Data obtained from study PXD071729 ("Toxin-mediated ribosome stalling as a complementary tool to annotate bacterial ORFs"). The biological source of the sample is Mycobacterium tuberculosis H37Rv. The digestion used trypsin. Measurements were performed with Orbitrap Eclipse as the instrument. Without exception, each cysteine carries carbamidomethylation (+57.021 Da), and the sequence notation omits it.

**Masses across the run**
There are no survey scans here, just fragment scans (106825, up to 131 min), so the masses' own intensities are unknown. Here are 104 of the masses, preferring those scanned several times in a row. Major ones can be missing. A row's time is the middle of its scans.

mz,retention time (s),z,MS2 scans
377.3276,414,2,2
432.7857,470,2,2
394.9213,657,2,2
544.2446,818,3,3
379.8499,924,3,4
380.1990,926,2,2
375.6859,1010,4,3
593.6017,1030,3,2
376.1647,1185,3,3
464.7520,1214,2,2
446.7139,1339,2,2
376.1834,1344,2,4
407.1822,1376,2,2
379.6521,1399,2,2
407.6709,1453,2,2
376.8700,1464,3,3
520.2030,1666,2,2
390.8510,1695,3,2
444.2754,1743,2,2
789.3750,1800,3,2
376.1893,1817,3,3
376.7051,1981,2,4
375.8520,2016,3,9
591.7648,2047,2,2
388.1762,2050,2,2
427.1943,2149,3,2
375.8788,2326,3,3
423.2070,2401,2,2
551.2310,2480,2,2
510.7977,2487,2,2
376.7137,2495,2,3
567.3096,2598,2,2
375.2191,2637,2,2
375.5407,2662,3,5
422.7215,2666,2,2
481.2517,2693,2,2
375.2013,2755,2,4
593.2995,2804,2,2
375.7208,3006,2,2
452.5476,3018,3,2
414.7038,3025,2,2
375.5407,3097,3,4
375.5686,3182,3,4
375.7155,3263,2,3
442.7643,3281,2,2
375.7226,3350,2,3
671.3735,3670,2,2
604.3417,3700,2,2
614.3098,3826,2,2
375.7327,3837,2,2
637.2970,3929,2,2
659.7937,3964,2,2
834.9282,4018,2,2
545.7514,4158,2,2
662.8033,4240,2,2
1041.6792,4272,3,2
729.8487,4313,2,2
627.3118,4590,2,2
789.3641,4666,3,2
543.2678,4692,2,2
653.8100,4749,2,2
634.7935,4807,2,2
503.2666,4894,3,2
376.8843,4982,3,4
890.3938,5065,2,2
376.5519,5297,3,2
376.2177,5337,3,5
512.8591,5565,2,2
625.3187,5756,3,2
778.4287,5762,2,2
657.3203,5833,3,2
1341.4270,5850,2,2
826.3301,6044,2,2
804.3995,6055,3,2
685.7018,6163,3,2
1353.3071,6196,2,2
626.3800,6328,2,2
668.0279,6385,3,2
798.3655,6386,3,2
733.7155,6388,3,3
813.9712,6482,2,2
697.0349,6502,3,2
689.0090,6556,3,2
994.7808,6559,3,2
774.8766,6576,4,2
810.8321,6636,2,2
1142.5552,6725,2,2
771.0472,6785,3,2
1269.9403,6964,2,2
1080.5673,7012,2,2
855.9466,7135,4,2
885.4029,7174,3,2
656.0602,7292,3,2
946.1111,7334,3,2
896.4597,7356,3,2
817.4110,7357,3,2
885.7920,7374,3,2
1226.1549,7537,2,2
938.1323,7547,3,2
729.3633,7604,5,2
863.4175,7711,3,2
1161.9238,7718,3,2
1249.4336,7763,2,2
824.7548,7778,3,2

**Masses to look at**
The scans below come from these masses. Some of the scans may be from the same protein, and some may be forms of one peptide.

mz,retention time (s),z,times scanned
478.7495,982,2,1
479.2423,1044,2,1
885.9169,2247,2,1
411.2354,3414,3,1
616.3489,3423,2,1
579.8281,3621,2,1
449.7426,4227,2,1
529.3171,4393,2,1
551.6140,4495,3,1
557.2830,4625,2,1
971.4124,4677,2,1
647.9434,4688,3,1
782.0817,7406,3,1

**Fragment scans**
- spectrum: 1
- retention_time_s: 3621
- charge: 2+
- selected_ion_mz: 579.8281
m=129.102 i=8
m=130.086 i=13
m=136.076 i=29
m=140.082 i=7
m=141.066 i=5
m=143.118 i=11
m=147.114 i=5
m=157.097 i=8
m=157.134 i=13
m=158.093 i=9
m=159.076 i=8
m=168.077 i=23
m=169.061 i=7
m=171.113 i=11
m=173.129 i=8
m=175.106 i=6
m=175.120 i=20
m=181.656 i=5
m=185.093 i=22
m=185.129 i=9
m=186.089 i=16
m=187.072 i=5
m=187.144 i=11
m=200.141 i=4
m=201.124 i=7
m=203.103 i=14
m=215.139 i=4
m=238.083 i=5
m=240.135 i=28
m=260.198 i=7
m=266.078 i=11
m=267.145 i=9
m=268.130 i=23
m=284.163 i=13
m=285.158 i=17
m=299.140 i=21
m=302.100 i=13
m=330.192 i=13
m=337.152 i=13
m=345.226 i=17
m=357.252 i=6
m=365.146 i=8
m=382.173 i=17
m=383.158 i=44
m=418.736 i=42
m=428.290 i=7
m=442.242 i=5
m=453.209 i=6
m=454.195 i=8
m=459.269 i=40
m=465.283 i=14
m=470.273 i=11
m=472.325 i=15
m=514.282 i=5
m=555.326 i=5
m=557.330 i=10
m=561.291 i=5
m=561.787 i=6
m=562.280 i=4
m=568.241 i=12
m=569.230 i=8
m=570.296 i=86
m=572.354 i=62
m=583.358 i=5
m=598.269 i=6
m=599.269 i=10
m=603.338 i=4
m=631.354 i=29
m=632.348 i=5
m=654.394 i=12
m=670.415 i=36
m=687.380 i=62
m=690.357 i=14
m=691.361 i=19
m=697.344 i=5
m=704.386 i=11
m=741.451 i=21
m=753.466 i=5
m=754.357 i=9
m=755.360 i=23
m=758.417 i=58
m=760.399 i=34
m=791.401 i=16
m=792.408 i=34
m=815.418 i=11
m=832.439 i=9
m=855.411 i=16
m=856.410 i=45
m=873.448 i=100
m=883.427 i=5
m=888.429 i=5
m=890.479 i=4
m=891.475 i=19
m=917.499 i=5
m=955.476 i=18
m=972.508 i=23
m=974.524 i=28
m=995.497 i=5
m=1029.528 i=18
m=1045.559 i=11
Labelled peaks:
* 760.399 = y6
* 631.354 = y5
* 974.524 = y8
* 175.120 = y1
* 157.134 = a2
* 1045.559 = y9
* 158.093 = y1-17
* 185.129 = b2
* 514.282 = y9-18(2+)
Peptide candidates:
1) IATLESQLQR, very likely, 90%
Source protein: Uncharacterized protein Rv2079 (Rv2079, P9WLK7) (or a close relative)
Likely co-fragmented peptide: QGVDADINGLR (2+, m/z 579.30): b2 186.089, b3 285.158, y3 345.226, y4 459.269, y5 572.354, y6 687.380, y7 758.417, y8 873.448, y9 972.508

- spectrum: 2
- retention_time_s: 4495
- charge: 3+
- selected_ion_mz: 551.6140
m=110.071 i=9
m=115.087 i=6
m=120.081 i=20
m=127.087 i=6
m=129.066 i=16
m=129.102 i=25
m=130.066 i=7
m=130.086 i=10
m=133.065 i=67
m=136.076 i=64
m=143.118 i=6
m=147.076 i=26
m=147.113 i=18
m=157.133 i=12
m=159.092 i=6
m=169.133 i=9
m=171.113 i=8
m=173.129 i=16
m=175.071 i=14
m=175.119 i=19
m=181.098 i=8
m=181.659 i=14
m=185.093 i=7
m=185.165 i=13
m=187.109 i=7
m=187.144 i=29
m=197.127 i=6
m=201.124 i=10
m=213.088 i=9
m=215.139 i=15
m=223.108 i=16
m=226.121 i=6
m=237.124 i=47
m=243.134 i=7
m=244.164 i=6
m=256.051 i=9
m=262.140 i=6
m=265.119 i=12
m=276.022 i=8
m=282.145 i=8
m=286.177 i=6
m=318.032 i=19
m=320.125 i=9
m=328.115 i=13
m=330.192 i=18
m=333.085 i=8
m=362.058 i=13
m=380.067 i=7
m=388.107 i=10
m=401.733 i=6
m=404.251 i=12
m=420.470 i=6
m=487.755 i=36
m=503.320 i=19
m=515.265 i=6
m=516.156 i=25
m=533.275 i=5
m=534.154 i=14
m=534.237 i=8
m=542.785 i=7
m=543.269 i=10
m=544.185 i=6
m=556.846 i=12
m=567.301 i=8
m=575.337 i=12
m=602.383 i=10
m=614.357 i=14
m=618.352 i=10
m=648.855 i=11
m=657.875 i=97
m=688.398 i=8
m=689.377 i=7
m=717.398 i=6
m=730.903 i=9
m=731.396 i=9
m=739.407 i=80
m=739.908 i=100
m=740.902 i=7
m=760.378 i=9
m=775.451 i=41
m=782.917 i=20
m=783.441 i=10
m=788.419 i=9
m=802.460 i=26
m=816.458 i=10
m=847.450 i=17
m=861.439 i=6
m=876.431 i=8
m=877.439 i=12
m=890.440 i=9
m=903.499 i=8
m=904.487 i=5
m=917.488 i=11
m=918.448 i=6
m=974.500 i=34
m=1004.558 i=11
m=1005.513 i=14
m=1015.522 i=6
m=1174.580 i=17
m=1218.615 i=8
Labelled peaks:
* 136.076 = imm. Y
* 237.124 = a2
* 487.755 = y8(2+)
* 974.500 = y8
* 129.102 = y1-18
* 503.320 = y4
* 147.113 = y1
* 1174.580 = y10
* 265.119 = b2
* 877.439 = y7
* 543.269 = y9-18(2+)
* 130.086 = y1-17
* 618.352 = y5
* 187.109 = y3-17(2+)
* 262.140 = y2
Peptide candidates:
1) TYTIAEPCVDIKDK, near certain, 99%
Source protein: Ferredoxin (fdxC, O50433)

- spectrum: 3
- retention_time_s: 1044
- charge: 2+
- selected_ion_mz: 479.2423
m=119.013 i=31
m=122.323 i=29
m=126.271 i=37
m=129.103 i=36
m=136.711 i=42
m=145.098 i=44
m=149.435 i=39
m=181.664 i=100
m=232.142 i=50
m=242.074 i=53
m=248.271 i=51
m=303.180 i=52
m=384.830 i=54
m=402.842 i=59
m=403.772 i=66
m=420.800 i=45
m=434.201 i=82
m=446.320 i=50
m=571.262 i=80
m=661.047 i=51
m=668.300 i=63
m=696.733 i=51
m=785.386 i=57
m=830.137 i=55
Labelled peaks:
* 434.201 = y4
* 571.262 = y5
* 785.386 = y7
* 232.142 = y2
* 145.098 = a2
Peptide candidates:
1) TATLHSN[Deamidated]GR, near certain, 98%
Source protein: Probable oxidoreductase (Rv1751, O65936)

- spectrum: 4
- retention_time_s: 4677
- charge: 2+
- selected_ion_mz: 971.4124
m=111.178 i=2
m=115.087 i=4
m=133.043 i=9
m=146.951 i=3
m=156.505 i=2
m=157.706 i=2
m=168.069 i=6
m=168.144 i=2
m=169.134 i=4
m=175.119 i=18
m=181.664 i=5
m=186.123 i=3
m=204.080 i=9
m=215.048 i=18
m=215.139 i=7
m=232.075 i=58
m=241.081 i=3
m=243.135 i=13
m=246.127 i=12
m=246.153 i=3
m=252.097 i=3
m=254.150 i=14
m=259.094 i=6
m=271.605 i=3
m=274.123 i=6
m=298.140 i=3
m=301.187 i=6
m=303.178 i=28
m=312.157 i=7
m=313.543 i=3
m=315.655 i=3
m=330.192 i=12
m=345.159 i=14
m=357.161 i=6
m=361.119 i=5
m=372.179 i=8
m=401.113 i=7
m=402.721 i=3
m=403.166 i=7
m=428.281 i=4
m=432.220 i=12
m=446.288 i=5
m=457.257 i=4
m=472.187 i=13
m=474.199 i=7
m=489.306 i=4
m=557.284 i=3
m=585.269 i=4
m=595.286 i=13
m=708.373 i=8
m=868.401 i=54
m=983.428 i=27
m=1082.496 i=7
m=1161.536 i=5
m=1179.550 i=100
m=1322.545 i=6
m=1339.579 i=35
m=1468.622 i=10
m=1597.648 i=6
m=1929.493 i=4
Labelled peaks:
* 1179.550 = y10
* 232.075 = b2
* 868.401 = y7
* 1339.579 = y11
* 303.178 = y3
* 983.428 = y8
* 175.119 = y1
* 345.159 = b3
* 595.286 = y5
* 243.135 = internal-IE
* 472.187 = internal-CPVD
* 246.127 = internal-CI-28
* 432.220 = y4
* 1468.622 = y12
* 204.080 = a2
* 133.043 = imm. C(cam)
* 372.179 = internal-IEE
* 708.373 = y6
* 215.139 = internal-IE-28
* 403.166 = internal-CIE
* 312.157 = internal-PVD
* 1082.496 = y9
* 474.199 = b4
* 274.123 = internal-CI
* 259.094 = internal-EE
* 1322.545 = y11-17
* 357.161 = internal-CPV
* 1161.536 = y10-18
* 585.269 = internal-PVDCI
* 246.153 = y2
* 241.081 = internal-EE-18
Peptide candidates:
1) ACIEECPVDCIYEGAR, near certain, 99%
Source protein: Ferredoxin (fdxC, O50433)

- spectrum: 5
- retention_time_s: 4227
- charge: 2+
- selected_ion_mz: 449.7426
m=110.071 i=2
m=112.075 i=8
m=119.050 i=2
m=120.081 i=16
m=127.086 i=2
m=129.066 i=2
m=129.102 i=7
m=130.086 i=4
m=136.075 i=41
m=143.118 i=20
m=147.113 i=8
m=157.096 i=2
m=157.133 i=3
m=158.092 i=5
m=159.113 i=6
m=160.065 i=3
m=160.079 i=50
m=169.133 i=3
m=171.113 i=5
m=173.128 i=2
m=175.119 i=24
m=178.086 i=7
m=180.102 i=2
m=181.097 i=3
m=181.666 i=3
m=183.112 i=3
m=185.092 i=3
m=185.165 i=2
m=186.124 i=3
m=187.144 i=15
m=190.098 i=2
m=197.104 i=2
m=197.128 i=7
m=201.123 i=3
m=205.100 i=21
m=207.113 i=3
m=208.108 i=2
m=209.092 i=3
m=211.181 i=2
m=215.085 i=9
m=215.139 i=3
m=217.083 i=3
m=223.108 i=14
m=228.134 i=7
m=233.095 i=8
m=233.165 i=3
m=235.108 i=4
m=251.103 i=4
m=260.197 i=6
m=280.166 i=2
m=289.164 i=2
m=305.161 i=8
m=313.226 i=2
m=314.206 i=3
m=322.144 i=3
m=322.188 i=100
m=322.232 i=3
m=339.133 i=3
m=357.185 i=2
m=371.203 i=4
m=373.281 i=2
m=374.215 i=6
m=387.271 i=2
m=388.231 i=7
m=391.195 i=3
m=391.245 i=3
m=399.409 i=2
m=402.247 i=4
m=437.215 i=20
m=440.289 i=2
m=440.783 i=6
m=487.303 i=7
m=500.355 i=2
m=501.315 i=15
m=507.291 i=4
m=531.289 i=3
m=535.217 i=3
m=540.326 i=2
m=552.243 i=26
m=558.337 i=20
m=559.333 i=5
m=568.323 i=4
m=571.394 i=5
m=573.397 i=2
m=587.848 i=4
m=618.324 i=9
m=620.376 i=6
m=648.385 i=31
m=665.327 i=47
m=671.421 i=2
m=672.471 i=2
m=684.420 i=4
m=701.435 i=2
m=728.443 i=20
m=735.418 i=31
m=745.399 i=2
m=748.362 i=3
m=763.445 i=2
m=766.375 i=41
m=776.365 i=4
Labelled peaks:
* 136.075 = imm. Y
* 648.385 = y5
* 735.418 = y6
* 175.119 = y1
* 120.081 = imm. F
* 501.315 = y4
* 223.108 = a2
* 233.095 = b2-18
* 388.231 = y3
* 158.092 = y1-17
* 371.203 = y3-17
* 251.103 = b2
Peptide candidates:
1) YSFINVR, near certain, 99%
Source protein: Ribonuclease HII (rnhB, P9WH01)
Likely co-fragmented peptide: GIGLAIAQR (2+, m/z 449.78): b2 171.113, b3 228.134, y3 374.215, y4 487.303, y5 558.337, y6 671.421, y7 728.443

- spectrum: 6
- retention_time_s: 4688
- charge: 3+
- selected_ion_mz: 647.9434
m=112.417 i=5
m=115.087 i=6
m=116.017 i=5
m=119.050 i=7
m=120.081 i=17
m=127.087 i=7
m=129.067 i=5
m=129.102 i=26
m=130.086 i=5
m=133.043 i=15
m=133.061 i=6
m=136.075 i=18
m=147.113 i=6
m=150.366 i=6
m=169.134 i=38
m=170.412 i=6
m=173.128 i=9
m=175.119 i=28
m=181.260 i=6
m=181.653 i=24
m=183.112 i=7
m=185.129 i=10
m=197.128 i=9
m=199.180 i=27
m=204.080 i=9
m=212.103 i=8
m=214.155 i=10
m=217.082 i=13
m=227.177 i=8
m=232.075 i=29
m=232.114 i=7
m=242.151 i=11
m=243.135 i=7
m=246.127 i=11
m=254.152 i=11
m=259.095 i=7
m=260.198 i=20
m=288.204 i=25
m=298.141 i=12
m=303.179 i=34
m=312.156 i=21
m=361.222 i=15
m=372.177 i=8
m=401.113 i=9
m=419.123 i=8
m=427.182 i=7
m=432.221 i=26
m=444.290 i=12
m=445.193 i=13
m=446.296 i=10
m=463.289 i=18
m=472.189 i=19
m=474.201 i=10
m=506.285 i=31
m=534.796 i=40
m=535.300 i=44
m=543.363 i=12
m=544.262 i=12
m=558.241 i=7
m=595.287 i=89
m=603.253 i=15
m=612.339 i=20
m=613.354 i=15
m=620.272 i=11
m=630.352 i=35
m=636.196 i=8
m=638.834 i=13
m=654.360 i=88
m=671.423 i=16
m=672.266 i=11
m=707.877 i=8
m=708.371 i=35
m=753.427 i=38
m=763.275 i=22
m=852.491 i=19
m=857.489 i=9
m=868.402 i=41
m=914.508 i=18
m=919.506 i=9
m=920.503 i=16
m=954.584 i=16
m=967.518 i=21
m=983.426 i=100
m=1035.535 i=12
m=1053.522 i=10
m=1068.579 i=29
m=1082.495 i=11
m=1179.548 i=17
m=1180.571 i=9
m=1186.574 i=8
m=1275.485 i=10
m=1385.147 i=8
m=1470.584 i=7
Same neutral mass as scan 4, in a different charge state and at about the same time. Recurring here: scan 4's y3, y4, y5, y6, y7, y8, y9 and y10.
Labelled peaks:
* 983.426 = y8
* 595.287 = y5
* 868.402 = y7
* 708.371 = y6
* 303.179 = y3
* 232.075 = b2
* 175.119 = y1
* 432.221 = y4
* 763.275 = b6
* 312.156 = internal-PVD
* 472.189 = internal-CPVD
* 136.075 = imm. Y
* 1179.548 = y10
* 133.043 = imm. C(cam)
* 603.253 = b5
* 298.141 = y5(2+)
* 1082.495 = y9
* 474.201 = b4
* 401.113 = internal-EEC-18
* 204.080 = a2
* 372.177 = internal-IEE
* 419.123 = internal-EEC
Peptide candidates:
1) ACIEECPVDCIYEGAR, near certain, 99%
Source protein: Ferredoxin (fdxC, O50433)
Likely co-fragmented peptide: SELDVVPPGDLR (2+, m/z 648.84): b2 217.082, y2 288.204, b4 445.193, b5 544.262, y6 654.360, y7 753.427, y8 852.491, y9 967.518

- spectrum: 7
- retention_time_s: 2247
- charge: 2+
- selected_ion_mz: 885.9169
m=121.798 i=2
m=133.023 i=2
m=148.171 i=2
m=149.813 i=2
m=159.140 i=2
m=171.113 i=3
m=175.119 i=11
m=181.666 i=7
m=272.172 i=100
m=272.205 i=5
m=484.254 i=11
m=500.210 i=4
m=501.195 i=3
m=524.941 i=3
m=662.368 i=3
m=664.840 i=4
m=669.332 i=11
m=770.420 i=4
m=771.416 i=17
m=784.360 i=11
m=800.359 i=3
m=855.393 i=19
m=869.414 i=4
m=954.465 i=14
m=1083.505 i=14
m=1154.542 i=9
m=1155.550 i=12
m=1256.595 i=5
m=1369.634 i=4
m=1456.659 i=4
Labelled peaks:
* 272.172 = y2
* 855.393 = y8
* 954.465 = y9
* 1083.505 = y10
* 1155.550 = y11+i
* 484.254 = y4
* 784.360 = y7
* 669.332 = y6
* 175.119 = y1
* 1154.542 = y11
* 1369.634 = y13
* 1456.659 = y14
* 171.113 = b2
Peptide candidates:
1) VASGSNTAEVADGQPDPR, near certain, 99%
Source protein: Ribonuclease HII (rnhB, P9WH01)

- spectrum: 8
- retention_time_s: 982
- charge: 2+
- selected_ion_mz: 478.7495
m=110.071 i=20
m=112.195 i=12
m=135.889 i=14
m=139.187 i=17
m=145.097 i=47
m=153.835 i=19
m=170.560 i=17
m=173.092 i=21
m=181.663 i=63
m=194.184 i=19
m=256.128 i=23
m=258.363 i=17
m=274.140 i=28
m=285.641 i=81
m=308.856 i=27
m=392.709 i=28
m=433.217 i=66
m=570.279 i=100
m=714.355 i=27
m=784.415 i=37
Relative to scan 3, the neutral mass is about 0.99 Da lighter. Shifted by that mass: scan 3's y4 to 433.217, y5 to 570.279, y7 to 784.415.
Labelled peaks:
* 570.279 = y5
* 285.641 = y5(2+)
* 433.217 = y4
* 145.097 = a2
* 784.415 = y7
* 274.140 = b3
* 392.709 = y7(2+)
* 256.128 = b3-18
* 173.092 = b2
* 110.071 = imm. H
Peptide candidates:
1) TATLHSNGR, near certain, 98%
Source protein: Probable oxidoreductase (Rv1751, O65936)

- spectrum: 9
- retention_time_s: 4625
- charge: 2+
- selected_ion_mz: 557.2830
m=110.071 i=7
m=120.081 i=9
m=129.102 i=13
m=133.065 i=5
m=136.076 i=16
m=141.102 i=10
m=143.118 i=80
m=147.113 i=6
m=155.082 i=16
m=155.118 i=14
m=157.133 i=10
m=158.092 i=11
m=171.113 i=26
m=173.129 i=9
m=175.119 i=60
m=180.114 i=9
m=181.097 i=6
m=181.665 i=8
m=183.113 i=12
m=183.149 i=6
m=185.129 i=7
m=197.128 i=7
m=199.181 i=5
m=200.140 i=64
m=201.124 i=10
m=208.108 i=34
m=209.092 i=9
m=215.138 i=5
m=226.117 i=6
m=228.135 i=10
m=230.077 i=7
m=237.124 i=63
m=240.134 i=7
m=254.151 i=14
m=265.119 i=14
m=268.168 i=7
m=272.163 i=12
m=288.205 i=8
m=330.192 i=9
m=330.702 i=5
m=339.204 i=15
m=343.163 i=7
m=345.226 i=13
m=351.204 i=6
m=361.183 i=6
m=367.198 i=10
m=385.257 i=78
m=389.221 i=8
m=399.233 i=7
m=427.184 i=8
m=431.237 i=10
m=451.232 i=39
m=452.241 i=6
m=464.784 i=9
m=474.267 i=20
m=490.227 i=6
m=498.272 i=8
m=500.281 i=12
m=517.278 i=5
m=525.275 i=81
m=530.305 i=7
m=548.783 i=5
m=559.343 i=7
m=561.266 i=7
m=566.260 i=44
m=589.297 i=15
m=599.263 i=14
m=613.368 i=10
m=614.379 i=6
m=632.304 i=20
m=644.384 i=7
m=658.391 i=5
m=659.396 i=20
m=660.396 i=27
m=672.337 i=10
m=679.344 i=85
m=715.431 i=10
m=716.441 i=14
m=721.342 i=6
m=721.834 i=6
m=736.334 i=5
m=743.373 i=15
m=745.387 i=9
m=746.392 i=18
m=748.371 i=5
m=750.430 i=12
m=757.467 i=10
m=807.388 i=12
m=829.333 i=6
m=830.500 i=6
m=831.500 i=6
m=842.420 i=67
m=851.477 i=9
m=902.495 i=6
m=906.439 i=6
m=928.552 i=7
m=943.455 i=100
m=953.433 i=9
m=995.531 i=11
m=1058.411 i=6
Labelled peaks:
* 943.455 = y7
* 679.344 = y5
* 143.118 = a2
* 842.420 = y6
* 175.119 = y1
* 566.260 = y4
* 451.232 = y3
* 171.113 = b2
* 136.076 = imm. Y
* 254.151 = b3-18
* 272.163 = b3
* 158.092 = y1-17
* 120.081 = imm. F
* 530.305 = b5-18
Peptide candidates:
1) AVTYIDFER, near certain, 99%
Source protein: Probable oxidoreductase (Rv1751, O65936)
Likely co-fragmented peptide: NINDGCGSTHLDPLR (3+, m/z 556.93): b2 228.135, y2 288.205, y3 385.257, y4 500.281, y5 613.368, y6 750.430, y7 851.477, y9 995.531

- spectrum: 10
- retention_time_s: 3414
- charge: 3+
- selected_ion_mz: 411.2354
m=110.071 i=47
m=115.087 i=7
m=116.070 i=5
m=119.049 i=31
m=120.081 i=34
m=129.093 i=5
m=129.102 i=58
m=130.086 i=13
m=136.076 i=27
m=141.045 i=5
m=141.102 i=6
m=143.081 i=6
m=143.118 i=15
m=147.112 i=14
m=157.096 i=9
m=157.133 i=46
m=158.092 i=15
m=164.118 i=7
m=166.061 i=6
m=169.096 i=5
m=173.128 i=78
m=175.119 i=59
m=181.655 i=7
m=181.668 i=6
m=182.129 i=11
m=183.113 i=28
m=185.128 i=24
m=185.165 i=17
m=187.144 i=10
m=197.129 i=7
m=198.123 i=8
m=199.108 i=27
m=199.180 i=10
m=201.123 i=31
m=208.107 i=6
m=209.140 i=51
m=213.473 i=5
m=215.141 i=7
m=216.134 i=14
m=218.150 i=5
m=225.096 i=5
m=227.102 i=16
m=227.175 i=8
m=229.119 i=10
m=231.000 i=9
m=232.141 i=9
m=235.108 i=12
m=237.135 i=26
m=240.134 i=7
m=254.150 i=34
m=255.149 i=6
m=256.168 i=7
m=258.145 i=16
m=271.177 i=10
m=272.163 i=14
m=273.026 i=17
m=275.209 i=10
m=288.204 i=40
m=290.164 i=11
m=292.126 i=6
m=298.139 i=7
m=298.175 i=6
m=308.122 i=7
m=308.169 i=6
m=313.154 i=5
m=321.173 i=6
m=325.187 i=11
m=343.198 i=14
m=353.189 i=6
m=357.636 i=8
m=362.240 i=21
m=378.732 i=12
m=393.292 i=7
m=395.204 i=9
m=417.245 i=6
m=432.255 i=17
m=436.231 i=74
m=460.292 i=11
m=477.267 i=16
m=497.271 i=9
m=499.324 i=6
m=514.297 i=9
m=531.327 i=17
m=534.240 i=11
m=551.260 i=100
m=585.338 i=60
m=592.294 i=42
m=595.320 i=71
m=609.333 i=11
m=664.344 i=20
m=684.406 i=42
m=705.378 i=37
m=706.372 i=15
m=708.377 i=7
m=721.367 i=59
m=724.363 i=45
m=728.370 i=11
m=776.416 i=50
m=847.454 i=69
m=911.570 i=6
Labelled peaks:
* 847.454 = y8
* 129.102 = y1-18
* 776.416 = y7
* 157.133 = a2
* 592.294 = y5
* 705.378 = y6
* 254.150 = b3-18
* 185.128 = b2
* 362.240 = y3
* 477.267 = y4
* 272.163 = b3
* 147.112 = y1
* 130.086 = y1-17
* 275.209 = y2
* 353.189 = y6(2+)
Peptide candidates:
1) IASLAALDDSKK, near certain, 99%
Source protein: Ribonuclease HII (rnhB, P9WH01)

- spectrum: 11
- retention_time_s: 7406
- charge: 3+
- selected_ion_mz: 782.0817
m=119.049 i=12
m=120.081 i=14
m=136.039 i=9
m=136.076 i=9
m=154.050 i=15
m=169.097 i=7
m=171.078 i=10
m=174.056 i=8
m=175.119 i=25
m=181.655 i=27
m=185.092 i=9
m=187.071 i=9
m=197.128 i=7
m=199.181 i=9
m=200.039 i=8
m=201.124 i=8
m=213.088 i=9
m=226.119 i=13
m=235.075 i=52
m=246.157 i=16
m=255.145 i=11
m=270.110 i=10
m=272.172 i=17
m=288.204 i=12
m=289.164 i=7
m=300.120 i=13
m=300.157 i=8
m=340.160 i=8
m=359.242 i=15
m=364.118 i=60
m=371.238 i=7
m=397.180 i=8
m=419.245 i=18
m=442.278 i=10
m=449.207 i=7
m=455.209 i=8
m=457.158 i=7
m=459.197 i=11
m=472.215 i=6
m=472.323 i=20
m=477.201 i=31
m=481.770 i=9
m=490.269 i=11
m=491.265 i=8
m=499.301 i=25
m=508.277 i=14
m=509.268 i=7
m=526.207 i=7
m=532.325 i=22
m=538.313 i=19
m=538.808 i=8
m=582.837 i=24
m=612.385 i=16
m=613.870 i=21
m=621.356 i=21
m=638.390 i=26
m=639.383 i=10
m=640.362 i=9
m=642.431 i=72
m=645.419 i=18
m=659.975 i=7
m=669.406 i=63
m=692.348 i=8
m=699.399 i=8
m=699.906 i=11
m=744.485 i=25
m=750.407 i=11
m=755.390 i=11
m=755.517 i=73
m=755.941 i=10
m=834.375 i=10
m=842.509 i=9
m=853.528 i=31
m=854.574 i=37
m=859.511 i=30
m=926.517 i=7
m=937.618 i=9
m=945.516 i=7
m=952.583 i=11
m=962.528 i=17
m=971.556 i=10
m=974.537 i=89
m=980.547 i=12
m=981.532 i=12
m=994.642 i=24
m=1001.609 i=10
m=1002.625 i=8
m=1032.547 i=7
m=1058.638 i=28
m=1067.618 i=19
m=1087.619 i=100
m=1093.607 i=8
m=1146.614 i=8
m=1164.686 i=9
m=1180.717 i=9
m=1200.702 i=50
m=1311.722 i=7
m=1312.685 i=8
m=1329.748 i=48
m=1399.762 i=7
Labelled peaks:
* 755.517 = y7
* 642.431 = y6
* 854.574 = y8
* 1058.638 = y10
* 175.119 = y1
* 994.642 = y10-64
* 613.870 = y12(2+)
* 472.323 = y4
* 246.157 = y2
* 359.242 = y3
* 226.119 = internal-GPA
* 699.906 = y15(2+)+i
* 1001.609 = y9
* 834.375 = b8
* 270.110 = b3-18
* 755.941 = y16(2+)
* 937.618 = y9-64
* 187.071 = b2
* 699.399 = y15(2+)
Peptide candidates:
1) GETTTCAIIGGGPAGM[Oxidation]VLGLLLAR, near certain, 99%
Source protein: Probable oxidoreductase (Rv1751, O65936)
Likely co-fragmented peptide: SM[Oxidation]ELLDDVILMLR (2+, m/z 782.41): b2 235.075, y2 288.204, b3 364.118, y3 419.245, b4 477.201, y4 532.325, y6 744.485, y7 859.511, y8 974.537, y9 1087.619, y10 1200.702, y11 1329.748

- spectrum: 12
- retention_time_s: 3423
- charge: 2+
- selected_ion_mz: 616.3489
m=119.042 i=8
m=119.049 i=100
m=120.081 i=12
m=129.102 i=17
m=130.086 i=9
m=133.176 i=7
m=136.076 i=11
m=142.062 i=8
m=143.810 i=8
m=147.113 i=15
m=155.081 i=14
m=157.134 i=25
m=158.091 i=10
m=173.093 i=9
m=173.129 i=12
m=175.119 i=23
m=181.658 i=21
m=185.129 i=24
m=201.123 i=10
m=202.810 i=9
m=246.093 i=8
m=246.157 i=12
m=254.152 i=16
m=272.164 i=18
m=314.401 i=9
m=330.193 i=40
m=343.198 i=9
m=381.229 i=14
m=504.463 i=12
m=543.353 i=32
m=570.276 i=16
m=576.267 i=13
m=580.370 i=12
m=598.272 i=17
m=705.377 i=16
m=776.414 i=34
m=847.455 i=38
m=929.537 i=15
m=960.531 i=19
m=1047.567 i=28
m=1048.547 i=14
Same neutral mass as scan 10, in a different charge state and at about the same time. Recurring here: that scan's b2, b3, y1, y6, y7 and y8.
Labelled peaks:
* 847.455 = y8
* 776.414 = y7
* 1047.567 = y10
* 157.134 = a2
* 185.129 = b2
* 960.531 = y9
* 272.164 = b3
* 129.102 = y1-18
* 705.377 = y6
* 254.152 = b3-18
* 147.113 = y1
* 130.086 = y1-17
* 343.198 = internal-ASLA
Peptide candidates:
1) IASLAALDDSKK, near certain, 99%
Source protein: Ribonuclease HII (rnhB, P9WH01)

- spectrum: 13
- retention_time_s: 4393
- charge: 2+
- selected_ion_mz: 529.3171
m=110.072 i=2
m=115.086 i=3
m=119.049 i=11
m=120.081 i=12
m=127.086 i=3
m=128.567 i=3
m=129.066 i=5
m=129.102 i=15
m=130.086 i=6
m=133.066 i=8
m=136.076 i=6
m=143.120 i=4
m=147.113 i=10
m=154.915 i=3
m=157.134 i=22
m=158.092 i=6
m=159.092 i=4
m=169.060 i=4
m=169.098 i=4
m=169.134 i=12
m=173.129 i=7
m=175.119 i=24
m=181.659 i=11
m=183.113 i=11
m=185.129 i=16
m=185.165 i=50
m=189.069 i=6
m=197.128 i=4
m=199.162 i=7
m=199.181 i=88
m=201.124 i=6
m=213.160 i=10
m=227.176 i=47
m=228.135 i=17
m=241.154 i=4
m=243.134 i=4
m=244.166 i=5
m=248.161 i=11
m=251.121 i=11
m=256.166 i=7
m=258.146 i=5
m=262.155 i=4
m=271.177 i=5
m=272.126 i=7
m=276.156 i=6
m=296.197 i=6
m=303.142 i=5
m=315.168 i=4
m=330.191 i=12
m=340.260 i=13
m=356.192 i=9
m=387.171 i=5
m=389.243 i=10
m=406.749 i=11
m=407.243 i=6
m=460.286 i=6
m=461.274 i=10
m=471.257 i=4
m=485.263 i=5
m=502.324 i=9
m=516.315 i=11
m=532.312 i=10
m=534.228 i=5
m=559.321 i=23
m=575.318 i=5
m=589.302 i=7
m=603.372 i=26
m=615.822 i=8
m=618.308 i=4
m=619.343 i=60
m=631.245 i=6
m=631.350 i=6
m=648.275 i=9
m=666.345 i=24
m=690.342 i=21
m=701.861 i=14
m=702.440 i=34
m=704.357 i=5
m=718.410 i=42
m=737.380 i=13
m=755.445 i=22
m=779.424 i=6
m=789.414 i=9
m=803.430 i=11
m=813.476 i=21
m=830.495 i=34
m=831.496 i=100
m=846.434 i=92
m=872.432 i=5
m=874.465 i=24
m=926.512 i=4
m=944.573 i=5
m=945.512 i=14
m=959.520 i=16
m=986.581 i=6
Labelled peaks:
* 830.495 = y7
* 702.440 = y6
* 603.372 = y5
* 813.476 = y7-17
* 228.135 = b3
* 129.102 = y1-18
* 406.749 = y7-18(2+)
* 147.113 = y1
* 389.243 = y3
* 502.324 = y4
* 356.192 = b4
* 130.086 = y1-17
* 276.156 = y2
* 407.243 = y7-17(2+)
* 986.581 = y9
* 258.146 = y2-18
* 129.066 = b2
Peptide candidates:
1) AGVQVTLLEK, near certain, 99%
Source protein: Probable oxidoreductase (Rv1751, O65936)
Likely co-fragmented peptide: LILVSAGGVTK (2+, m/z 529.34): b2 227.176, y2 248.161, b3 340.260, y5 461.274, y6 532.312, y7 619.343, y8 718.410, y9 831.496, y10 944.573

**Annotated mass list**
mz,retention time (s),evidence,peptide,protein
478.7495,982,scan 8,TATLHSNGR,Probable oxidoreductase (O65936)
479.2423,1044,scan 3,TATLHSN[Deamidated]GR,Probable oxidoreductase (O65936)
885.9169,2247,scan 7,VASGSNTAEVADGQPDPR,rnhB
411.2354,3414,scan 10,IASLAALDDSKK,rnhB
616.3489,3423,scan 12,IASLAALDDSKK,rnhB
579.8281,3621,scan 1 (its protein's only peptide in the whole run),IATLESQLQR,Rv2079 (or a close relative) (rests on one peptide)
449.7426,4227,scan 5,YSFINVR,rnhB
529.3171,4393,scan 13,AGVQVTLLEK,Probable oxidoreductase (O65936)
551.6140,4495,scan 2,TYTIAEPCVDIKDK,fdxC
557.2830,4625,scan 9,AVTYIDFER,Probable oxidoreductase (O65936)
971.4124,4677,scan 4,ACIEECPVDCIYEGAR,fdxC
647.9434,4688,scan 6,ACIEECPVDCIYEGAR,fdxC
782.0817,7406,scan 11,GETTTCAIIGGGPAGM[Oxidation]VLGLLLAR,Probable oxidoreductase (O65936)

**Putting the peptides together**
- Scans 2, 4 and 6: 2 peptides of Ferredoxin (fdxC, O50433). These scans cover residues 2-31 of its 108 residues.
- Scans 3, 8, 9, 11 and 13: 4 peptides of Probable oxidoreductase (Rv1751, O65936). These scans cover residues 50-83 and 123-140 of its 460 residues.
- Scans 5, 7, 10 and 12: 3 peptides of Ribonuclease HII (rnhB, P9WH01). These scans cover residues 62-73, 210-216 and 218-235 of its 264 residues.